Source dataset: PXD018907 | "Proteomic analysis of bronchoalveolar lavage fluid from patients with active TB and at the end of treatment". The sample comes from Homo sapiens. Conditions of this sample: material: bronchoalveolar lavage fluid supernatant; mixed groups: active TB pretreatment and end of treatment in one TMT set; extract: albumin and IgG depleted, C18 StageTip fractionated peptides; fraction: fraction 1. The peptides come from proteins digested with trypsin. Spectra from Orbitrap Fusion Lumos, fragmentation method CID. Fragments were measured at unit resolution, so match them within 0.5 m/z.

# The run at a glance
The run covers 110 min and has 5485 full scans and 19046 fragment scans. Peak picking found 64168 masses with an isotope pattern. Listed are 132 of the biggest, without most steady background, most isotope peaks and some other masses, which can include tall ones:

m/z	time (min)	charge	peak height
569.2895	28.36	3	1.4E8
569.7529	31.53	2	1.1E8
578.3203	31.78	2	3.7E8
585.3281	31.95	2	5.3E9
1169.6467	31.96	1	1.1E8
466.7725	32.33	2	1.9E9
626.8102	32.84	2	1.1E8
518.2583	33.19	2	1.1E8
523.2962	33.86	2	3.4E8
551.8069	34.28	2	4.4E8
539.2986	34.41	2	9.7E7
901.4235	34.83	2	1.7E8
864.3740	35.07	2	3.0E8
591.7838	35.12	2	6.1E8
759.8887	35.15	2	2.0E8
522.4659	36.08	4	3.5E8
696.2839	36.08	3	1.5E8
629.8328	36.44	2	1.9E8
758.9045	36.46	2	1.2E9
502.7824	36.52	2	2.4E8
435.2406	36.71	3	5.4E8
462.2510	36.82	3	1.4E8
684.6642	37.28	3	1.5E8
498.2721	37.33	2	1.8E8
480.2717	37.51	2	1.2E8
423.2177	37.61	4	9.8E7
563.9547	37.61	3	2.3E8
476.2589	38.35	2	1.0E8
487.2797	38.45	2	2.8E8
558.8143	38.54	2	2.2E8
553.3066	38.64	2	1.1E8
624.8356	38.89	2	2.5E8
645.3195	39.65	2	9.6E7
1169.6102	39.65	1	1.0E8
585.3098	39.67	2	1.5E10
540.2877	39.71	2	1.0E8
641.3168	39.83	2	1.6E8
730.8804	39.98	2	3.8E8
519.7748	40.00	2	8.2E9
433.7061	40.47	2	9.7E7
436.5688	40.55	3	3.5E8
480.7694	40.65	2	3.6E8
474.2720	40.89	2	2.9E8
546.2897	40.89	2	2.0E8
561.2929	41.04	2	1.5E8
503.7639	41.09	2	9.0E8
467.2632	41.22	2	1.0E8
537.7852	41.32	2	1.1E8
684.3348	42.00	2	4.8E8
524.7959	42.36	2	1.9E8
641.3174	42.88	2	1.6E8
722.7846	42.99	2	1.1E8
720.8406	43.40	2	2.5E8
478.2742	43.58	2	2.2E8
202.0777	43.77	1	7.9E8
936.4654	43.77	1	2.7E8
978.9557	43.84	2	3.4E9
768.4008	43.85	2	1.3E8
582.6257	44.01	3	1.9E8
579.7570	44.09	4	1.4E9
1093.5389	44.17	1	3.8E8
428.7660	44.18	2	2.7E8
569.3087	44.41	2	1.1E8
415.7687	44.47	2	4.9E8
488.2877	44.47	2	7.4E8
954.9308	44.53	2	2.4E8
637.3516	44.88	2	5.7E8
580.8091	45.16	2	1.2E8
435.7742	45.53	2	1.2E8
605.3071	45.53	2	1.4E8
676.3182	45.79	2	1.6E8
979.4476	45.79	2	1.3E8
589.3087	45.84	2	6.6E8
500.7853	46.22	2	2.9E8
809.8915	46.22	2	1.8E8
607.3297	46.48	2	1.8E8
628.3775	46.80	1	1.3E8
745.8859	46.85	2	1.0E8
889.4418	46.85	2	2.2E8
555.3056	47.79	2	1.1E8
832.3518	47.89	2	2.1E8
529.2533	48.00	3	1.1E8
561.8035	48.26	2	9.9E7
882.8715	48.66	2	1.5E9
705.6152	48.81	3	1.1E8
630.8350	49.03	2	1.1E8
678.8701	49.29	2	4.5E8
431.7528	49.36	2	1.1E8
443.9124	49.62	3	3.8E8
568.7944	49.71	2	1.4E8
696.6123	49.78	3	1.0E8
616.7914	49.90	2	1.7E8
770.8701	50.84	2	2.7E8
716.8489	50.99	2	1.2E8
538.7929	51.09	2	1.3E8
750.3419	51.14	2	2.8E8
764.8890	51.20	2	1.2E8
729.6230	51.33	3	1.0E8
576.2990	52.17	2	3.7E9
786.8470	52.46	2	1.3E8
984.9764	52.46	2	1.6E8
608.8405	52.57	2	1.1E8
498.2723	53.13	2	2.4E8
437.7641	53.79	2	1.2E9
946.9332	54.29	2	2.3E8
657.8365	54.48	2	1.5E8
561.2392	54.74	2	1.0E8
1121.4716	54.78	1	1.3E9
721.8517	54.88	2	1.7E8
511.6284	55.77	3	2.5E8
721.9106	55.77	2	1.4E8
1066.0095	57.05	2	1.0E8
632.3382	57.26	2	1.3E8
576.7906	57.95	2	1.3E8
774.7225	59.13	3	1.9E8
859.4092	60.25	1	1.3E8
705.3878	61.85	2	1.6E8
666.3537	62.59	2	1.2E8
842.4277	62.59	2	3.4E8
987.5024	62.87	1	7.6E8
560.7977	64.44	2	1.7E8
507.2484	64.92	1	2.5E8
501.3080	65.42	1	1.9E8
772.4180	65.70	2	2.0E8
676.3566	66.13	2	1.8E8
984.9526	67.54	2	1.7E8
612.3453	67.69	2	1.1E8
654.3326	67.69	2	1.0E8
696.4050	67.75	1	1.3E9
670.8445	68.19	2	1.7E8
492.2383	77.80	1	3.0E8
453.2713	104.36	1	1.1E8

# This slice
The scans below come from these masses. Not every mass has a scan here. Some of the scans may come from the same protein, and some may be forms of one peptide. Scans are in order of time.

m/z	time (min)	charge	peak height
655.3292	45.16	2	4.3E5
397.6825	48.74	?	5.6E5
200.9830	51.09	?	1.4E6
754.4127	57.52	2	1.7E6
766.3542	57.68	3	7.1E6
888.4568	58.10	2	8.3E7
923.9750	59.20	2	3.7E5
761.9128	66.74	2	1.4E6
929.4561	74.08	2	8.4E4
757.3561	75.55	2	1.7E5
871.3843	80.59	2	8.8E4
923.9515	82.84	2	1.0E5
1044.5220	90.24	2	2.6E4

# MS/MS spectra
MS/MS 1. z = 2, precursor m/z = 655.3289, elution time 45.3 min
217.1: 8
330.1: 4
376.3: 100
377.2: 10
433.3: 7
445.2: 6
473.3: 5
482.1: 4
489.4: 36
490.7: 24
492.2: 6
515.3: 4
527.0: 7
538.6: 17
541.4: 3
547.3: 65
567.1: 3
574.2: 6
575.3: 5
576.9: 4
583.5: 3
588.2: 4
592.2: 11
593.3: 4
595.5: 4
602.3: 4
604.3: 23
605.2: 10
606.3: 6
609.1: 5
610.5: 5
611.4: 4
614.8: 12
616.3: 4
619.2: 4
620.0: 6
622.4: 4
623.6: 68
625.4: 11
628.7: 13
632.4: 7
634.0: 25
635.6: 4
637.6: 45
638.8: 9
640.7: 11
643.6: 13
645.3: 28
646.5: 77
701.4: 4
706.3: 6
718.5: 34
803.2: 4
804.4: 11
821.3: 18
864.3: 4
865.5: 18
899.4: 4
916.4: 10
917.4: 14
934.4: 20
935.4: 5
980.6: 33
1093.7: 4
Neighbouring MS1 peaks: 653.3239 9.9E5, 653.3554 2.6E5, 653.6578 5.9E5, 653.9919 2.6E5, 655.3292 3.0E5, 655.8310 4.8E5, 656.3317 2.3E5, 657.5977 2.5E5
Assignments: y1+ = 376.3 | y2+ = 489.4 | y3+ = 604.3 | y4+ = 718.5 | y5+ = 865.5 | y5++ = 433.3 | y6+ = 980.6 | y6++ = 490.7 | y7+ = 1093.7 | y7++ = 547.3 | b2+ = 217.1 | b3+ = 330.1 | b4+ = 445.2 | b5+ = 592.2 | b6+ = 706.3 | b7+ = 821.3 | b8+ = 934.4 | y4-NH3+ = 701.4 | b5-H2O+ = 574.2 | b8-H2O+ = 916.4 | b8-NH3+ = 917.4 | prec-H2O++ = 646.5 | y1+ iso1 = 377.2 | b5+ iso1 = 593.3 | y3+ iso1 = 605.2 | b8+ iso1 = 935.4
ID: SEIDM[Oxidation]NDIK[TMT6plex] (prob. 99%)
Source protein: Annexin A1 (ANXA1, P04083)

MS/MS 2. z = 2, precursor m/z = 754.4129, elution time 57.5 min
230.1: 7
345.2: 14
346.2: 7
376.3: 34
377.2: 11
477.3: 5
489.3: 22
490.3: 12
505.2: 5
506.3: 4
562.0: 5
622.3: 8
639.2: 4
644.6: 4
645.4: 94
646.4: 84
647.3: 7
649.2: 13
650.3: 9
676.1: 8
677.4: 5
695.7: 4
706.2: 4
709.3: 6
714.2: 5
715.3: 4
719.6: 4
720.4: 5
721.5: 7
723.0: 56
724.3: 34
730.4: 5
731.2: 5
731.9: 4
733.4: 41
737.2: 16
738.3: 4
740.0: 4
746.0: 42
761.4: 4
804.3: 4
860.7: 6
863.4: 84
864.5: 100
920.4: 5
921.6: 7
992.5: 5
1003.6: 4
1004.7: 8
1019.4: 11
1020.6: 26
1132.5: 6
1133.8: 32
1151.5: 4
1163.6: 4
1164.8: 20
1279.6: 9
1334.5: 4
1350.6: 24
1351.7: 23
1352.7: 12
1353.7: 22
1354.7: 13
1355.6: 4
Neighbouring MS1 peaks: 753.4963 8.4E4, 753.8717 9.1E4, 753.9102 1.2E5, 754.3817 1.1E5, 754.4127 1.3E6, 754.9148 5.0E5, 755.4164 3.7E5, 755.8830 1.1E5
Assignments: y1+ = 376.3 | y2+ = 489.3 | y4+ = 645.4 | y8+ = 1003.6 | y9+ = 1163.6 | b1+ = 345.2 | b2+ = 505.2 | b4+ = 649.2 | b6+ = 863.4 | b7+ = 920.4 | b8+ = 1019.4 | b9+ = 1132.5 | b5-H2O+ = 730.4 | a2+ = 477.3 | a5+ = 720.4 | y1+ iso1 = 377.2
ID: [TMT6plex]-DC[Carbamidomethyl]GSVDGVIK[TMT6plex] (prob. 99%)
Source protein: NPC intracellular cholesterol transporter 2 (NPC2, P61916)

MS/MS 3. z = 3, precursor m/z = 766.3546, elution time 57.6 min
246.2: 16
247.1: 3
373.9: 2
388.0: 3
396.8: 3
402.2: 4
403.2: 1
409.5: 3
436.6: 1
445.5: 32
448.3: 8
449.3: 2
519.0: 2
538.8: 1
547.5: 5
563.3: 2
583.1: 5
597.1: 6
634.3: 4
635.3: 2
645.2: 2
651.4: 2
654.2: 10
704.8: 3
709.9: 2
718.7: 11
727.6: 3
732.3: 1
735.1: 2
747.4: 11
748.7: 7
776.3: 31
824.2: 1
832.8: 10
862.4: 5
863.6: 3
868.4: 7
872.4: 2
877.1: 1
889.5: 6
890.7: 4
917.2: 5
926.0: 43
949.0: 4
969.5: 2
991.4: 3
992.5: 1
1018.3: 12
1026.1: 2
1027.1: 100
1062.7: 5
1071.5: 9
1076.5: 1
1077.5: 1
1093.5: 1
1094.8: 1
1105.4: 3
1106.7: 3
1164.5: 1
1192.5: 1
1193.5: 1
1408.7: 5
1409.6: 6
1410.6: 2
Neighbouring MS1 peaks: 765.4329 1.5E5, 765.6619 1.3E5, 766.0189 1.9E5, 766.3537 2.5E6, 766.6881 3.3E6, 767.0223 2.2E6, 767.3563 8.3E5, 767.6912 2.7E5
Assignments: y2+ = 246.2 | y4+ = 448.3 | y5+ = 563.3 | y6+ = 634.3 | y7+ = 747.4 | y8+ = 862.4 | y9+ = 991.4 | y10+ = 1105.4 | y13+ = 1408.7 | y13++ = 704.8 | b2+ = 402.2 | b6+ = 889.5 | b6++ = 445.5 | b7++ = 519.0 | b8+ = 1093.5 | b8++ = 547.5 | b9++ = 597.1 | b10++ = 654.2 | b11++ = 718.7 | b12++ = 776.3 | b13++ = 832.8 | b2+ iso1 = 403.2 | y4+ iso1 = 449.3 | y6+ iso1 = 635.3 | y8+ iso1 = 863.6 | y9+ iso1 = 992.5
ID: [TMT6plex]-GDRSEDFGVNEDLADSDAR (prob. 99%)
Source protein: Annexin A1 (ANXA1, P04083)

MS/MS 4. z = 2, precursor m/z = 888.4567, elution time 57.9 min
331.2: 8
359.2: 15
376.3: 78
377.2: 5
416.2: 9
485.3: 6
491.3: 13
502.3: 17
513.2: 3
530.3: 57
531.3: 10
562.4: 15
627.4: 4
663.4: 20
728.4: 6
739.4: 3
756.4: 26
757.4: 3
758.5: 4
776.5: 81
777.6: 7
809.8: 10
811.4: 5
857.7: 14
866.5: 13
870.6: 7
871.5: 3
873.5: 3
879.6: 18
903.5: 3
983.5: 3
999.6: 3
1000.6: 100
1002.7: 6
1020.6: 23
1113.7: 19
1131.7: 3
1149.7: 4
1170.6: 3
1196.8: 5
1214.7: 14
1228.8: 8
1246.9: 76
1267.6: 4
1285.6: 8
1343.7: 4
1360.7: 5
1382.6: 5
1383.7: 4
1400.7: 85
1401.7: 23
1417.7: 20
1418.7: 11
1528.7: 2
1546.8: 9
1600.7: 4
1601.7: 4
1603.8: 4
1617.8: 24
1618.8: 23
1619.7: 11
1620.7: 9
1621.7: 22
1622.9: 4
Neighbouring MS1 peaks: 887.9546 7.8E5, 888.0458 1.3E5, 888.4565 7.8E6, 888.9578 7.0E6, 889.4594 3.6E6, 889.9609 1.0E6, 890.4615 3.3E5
Assignments: y1+ = 376.3 | y2+ = 491.3 | y3+ = 562.4 | y4+ = 663.4 | y5+ = 776.5 | y7+ = 1020.6 | y8+ = 1149.7 | y9+ = 1246.9 | y10+ = 1360.7 | y11+ = 1417.7 | b1+ = 359.2 | b2+ = 416.2 | b3+ = 530.3 | b4+ = 627.4 | b5+ = 756.4 | b7+ = 1000.6 | b8+ = 1113.7 | b9+ = 1214.7 | b10+ = 1285.6 | b11+ = 1400.7 | y5-H2O+ = 758.5 | y6-H2O+ = 873.5 | y7-H2O+ = 1002.7 | y8-H2O+ = 1131.7 | y10-NH3+ = 1343.7 | b3-NH3+ = 513.2 | b5-NH3+ = 739.4 | b7-NH3+ = 983.5 | b10-H2O+ = 1267.6 | b11-H2O+ = 1382.6 | a1+ = 331.2 | a3+ = 502.3 | a5+ = 728.4 | prec-H2O++ = 879.6 | y1+ iso1 = 377.2 | b3+ iso1 = 531.3 | b5+ iso1 = 757.4 | y5+ iso1 = 777.6 | b11+ iso1 = 1401.7 | y11+ iso1 = 1418.7
ID: [TMT6plex]-EGNPEEDLTADK[TMT6plex] (prob. 99%)
Source protein: Macrophage-capping protein (CAPG, P40121)

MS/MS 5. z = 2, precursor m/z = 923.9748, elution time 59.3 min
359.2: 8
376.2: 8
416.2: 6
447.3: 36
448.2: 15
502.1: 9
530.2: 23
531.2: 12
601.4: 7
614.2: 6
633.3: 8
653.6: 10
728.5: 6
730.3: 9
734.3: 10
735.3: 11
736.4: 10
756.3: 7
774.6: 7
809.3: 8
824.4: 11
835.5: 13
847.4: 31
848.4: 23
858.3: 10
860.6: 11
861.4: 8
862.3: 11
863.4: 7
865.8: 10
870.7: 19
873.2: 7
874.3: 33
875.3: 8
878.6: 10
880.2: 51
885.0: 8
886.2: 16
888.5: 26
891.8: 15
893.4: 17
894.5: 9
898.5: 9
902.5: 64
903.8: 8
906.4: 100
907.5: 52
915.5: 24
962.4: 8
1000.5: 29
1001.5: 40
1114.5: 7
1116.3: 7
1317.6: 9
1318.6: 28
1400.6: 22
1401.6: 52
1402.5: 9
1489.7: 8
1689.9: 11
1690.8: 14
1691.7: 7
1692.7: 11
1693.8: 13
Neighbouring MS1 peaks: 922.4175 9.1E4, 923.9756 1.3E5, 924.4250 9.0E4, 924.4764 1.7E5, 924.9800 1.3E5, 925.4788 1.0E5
Relative to scan 4, the neutral mass is about 71.04 Da heavier. Recurring here: that scan's b1+, b2+, b3+, b5+, b7+ and b11+. Moved by the same mass: scan 4's y1+ to 447.3 (y2+ here), y3+ to 633.3 (y4+ here), y4+ to 734.3 (y5+ here), y5+ to 847.4 (y6+ here), y9+ to 1317.6 (y10+ here).
Assignments: y2+ = 447.3 | y4+ = 633.3 | y5+ = 734.3 | y6+ = 847.4 | y10+ = 1317.6 | b1+ = 359.2 | b2+ = 416.2 | b3+ = 530.2 | b5+ = 756.3 | b7+ = 1000.5 | b11+ = 1400.6 | a3+ = 502.1 | a5+ = 728.5
ID: [TMT6plex]-EGNPEEDLTADK[TMT6plex]A (prob. 99%)
Source protein: Macrophage-capping protein (CAPG, P40121)

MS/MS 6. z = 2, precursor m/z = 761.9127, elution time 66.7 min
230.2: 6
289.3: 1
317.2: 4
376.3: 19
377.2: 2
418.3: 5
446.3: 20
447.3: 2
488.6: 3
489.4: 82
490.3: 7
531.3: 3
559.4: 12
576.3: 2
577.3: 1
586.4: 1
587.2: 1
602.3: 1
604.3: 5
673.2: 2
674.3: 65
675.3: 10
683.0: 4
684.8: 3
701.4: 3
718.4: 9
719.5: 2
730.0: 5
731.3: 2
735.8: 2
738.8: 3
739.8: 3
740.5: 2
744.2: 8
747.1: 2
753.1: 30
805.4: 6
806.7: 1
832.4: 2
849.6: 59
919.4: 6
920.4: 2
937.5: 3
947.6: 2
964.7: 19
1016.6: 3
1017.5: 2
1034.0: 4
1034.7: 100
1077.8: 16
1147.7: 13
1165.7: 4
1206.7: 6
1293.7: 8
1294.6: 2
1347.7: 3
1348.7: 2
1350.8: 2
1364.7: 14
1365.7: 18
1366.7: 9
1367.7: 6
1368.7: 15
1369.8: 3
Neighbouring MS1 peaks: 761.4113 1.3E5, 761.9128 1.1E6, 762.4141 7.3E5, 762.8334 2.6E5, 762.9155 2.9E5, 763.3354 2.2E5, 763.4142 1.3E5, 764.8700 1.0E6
Against scan 1, the neutral mass is about 213.17 Da heavier. The peaks in common include scan 1's y1+, y2+, y3+ and y4+. Shifted by that mass: scan 1's b5+ to 805.4, b6+ to 919.4, b7+ to 1034.7, b8+ to 1147.7.
Assignments: y1+ = 376.3 | y2+ = 489.4 | y3+ = 604.3 | y4+ = 718.4 | y5+ = 849.6 | y6+ = 964.7 | y7+ = 1077.8 | y8+ = 1206.7 | b1+ = 317.2 | b2+ = 446.3 | b3+ = 559.4 | b4+ = 674.3 | b5+ = 805.4 | b6+ = 919.4 | b7+ = 1034.7 | b8+ = 1147.7 | y4-NH3+ = 701.4 | y6-NH3+ = 947.6 | b7-H2O+ = 1016.6 | a2+ = 418.3 | a3+ = 531.3 | prec-H2O++ = 753.1 | y1+ iso1 = 377.2 | b2+ iso1 = 447.3 | y2+ iso1 = 490.3 | b4+ iso1 = 675.3 | y4+ iso1 = 719.5 | b6+ iso1 = 920.4
ID: [TMT6plex]-SEIDMNDIK[TMT6plex] (prob. 99%)
Source protein: Annexin A1 (ANXA1, P04083)

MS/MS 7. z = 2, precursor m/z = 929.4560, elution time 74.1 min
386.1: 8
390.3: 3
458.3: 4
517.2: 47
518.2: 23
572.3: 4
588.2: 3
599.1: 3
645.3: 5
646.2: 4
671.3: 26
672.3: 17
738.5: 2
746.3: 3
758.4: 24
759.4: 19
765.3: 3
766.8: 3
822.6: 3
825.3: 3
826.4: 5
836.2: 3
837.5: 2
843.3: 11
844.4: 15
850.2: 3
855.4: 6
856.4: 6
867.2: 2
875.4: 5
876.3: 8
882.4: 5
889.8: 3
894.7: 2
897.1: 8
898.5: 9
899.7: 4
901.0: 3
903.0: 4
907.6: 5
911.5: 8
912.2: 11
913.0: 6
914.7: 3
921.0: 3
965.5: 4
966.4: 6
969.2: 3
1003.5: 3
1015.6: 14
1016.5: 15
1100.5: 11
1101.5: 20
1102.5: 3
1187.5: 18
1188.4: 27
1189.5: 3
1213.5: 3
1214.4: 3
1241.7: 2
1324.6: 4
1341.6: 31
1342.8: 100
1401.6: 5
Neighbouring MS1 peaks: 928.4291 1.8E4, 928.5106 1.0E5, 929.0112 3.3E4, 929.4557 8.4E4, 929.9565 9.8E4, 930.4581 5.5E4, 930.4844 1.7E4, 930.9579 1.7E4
Assignments: y4+ = 517.2 | y5+ = 645.3 | y6+ = 746.3 | y7+ = 843.3 | y8+ = 1003.5 | y9+ = 1100.5 | y10+ = 1187.5 | b2+ = 458.3 | b3+ = 572.3 | b4+ = 671.3 | b5+ = 758.4 | b6+ = 855.4 | b7+ = 1015.6 | b9+ = 1213.5 | b10+ = 1341.6 | y7-H2O+ = 825.3 | y7-NH3+ = 826.4 | b6-H2O+ = 837.5 | b10-NH3+ = 1324.6
ID: [TMT6plex]-EVNVSPC[Carbamidomethyl]PTQPC[Carbamidomethyl]QL (prob. 99%)
Source protein: NPC intracellular cholesterol transporter 2 (NPC2, P61916)

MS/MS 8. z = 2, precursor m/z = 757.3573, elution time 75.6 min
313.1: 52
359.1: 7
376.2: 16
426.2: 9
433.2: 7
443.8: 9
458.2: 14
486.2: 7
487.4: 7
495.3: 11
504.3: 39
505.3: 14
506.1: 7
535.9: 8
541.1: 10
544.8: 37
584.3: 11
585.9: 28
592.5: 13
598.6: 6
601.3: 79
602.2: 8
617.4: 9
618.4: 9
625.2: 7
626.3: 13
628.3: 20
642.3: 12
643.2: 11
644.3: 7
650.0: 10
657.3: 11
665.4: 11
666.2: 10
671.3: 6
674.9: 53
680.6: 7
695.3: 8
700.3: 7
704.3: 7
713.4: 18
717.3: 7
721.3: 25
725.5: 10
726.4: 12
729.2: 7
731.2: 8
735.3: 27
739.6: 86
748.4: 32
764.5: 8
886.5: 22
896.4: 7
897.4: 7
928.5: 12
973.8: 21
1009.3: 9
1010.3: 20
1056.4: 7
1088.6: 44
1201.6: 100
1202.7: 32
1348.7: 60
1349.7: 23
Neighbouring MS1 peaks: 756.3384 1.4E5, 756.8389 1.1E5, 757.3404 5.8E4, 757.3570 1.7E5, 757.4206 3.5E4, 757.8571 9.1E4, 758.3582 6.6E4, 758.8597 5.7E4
Assignments: y2+ = 313.1 | y3+ = 426.2 | y4+ = 541.1 | y5+ = 628.3 | y8+ = 928.5 | y9+ = 1056.4 | b1+ = 359.1 | b2+ = 458.2 | b6+ = 886.5 | b8+ = 1088.6 | b9+ = 1201.6 | b10+ = 1348.7 | b4-H2O+ = 625.2 | b4-NH3+ = 626.3 | prec-H2O++ = 748.4 | b9+ iso1 = 1202.7 | b10+ iso1 = 1349.7
ID: [TMT6plex]-EVQGNESDLFM[Oxidation] (prob. 99%)
Source protein: Macrophage-capping protein (CAPG, P40121)

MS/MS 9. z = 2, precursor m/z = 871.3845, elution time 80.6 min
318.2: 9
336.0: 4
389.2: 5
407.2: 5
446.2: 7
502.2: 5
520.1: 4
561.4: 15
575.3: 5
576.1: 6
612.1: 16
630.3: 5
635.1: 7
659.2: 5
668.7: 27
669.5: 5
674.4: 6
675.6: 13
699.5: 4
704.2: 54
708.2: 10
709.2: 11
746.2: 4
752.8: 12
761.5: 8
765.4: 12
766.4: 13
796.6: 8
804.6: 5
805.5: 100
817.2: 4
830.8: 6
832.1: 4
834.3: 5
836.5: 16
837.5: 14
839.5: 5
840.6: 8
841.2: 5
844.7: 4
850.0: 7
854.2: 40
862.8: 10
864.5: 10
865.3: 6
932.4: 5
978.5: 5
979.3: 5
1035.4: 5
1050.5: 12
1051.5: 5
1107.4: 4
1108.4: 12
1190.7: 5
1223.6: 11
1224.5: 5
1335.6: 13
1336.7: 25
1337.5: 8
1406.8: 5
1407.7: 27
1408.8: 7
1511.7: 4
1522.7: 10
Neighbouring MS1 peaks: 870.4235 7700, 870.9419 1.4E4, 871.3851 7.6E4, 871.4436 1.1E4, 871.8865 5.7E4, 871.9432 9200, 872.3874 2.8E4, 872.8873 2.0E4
Assignments: y3+ = 336.0 | y4+ = 407.2 | b2+ = 446.2 | b3+ = 561.4 | b4+ = 708.2 | b5+ = 765.4 | b6+ = 864.5 | b7+ = 978.5 | b8+ = 1107.4 | b10+ = 1335.6 | b11+ = 1406.8 | y3-H2O+ = 318.2 | y4-H2O+ = 389.2 | y5-H2O+ = 502.2 | y13-H2O+ = 1407.7 | a6+ = 836.5 | y13-H2O+ iso1 = 1408.8
ID: [TMT6plex]-SEDFGVNEDLADSD (prob. 99%)
Source protein: Annexin A1 (ANXA1, P04083)

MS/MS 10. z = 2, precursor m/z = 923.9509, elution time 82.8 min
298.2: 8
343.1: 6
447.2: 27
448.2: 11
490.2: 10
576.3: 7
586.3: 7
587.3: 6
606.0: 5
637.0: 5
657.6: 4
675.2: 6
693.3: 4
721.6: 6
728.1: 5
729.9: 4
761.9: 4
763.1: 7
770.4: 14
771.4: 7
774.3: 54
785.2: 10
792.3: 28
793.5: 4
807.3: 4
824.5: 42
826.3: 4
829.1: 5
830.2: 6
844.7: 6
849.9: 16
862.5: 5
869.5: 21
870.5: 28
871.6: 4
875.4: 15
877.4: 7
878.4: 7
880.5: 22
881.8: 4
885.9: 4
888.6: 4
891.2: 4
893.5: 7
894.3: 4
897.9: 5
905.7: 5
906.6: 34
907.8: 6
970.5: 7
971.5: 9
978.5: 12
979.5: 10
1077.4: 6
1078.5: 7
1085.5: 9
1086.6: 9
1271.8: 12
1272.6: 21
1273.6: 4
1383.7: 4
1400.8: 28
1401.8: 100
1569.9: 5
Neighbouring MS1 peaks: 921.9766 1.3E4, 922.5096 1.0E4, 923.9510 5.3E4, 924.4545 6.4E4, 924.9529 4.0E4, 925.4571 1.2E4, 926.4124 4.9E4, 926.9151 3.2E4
Assignments: y4+ = 447.2 | y5+ = 576.3 | y8+ = 877.4 | y9+ = 978.5 | y10+ = 1077.4 | b5+ = 770.4 | b6+ = 869.5 | b7+ = 970.5 | b8+ = 1085.5 | b10+ = 1271.8 | b11+ = 1400.8 | b11-NH3+ = 1383.7 | y4+ iso1 = 448.2 | b5+ iso1 = 771.4
ID: [TMT6plex]-AQVEIVTDGEEPAEM (prob. 99%)
Source protein: Macrophage-capping protein (CAPG, P40121)

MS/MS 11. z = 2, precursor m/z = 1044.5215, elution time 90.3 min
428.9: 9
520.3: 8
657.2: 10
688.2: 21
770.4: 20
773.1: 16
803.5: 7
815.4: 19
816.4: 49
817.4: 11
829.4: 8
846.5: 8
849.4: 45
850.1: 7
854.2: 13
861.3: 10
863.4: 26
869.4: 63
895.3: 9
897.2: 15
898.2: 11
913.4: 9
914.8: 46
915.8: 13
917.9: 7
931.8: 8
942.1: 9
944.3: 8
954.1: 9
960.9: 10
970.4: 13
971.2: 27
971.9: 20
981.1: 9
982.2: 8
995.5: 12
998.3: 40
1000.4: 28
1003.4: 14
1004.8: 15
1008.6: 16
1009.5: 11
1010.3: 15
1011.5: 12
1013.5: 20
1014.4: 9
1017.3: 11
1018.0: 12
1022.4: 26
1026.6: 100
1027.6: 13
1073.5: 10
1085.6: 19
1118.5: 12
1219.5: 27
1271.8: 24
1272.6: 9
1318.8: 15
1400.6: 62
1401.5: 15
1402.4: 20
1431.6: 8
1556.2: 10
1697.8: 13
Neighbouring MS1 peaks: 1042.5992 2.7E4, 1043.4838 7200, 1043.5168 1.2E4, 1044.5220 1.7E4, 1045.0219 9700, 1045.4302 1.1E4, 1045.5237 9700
Against scan 10, the neutral mass is about 241.14 Da heavier. The peaks in common include that scan's b5+, b6+, b7+, b8+, b10+ and b11+. Moved by the same mass: scan 10's y4+ to 688.2 (y6+ here), y5+ to 817.4 (y7+ here), y8+ to 1118.5 (y10+ here), y9+ to 1219.5 (y11+ here).
Assignments: y4+ = 520.3 | y6+ = 688.2 | y7+ = 817.4 | y9+ = 1003.4 | y10+ = 1118.5 | y11+ = 1219.5 | y13+ = 1431.6 | b4+ = 657.2 | b5+ = 770.4 | b6+ = 869.4 | b7+ = 970.4 | b8+ = 1085.6 | b10+ = 1271.8 | b11+ = 1400.6 | b14+ = 1697.8 | b10+ iso1 = 1272.6 | b11+ iso1 = 1401.5
ID: [TMT6plex]-AQVEIVTDGEEPAEMIQ (prob. 99%)
Source protein: Macrophage-capping protein (CAPG, P40121)

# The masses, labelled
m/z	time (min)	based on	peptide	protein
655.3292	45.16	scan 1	SEIDM[Oxidation]NDIK[TMT6plex]	ANXA1
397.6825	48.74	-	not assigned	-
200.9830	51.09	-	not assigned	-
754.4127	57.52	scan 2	[TMT6plex]-DC[Carbamidomethyl]GSVDGVIK[TMT6plex]	NPC2
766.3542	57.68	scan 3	[TMT6plex]-GDRSEDFGVNEDLADSDAR	ANXA1
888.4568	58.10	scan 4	[TMT6plex]-EGNPEEDLTADK[TMT6plex]	CAPG
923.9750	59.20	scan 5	[TMT6plex]-EGNPEEDLTADK[TMT6plex]A	CAPG
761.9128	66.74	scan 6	[TMT6plex]-SEIDMNDIK[TMT6plex]	ANXA1
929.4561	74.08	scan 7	[TMT6plex]-EVNVSPC[Carbamidomethyl]PTQPC[Carbamidomethyl]QL	NPC2
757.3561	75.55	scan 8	[TMT6plex]-EVQGNESDLFM[Oxidation]	CAPG
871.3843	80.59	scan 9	[TMT6plex]-SEDFGVNEDLADSD	ANXA1
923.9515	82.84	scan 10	[TMT6plex]-AQVEIVTDGEEPAEM	CAPG
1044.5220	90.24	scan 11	[TMT6plex]-AQVEIVTDGEEPAEMIQ	CAPG

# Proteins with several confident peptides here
- Scans 1, 3, 6 and 9: 3 peptides of Annexin A1 (ANXA1, P04083). These scans cover residues 186-204 and 304-312 of its 346 residues.
- Scans 2 and 7: 2 peptides of NPC intracellular cholesterol transporter 2 (NPC2, P61916). These scans cover residues 26-49 of its 151 residues.
- Scans 4, 5, 8, 10 and 11: 5 peptides of Macrophage-capping protein (CAPG, P40121). These scans cover residues 97-107, 206-222 and 232-244 of its 348 residues.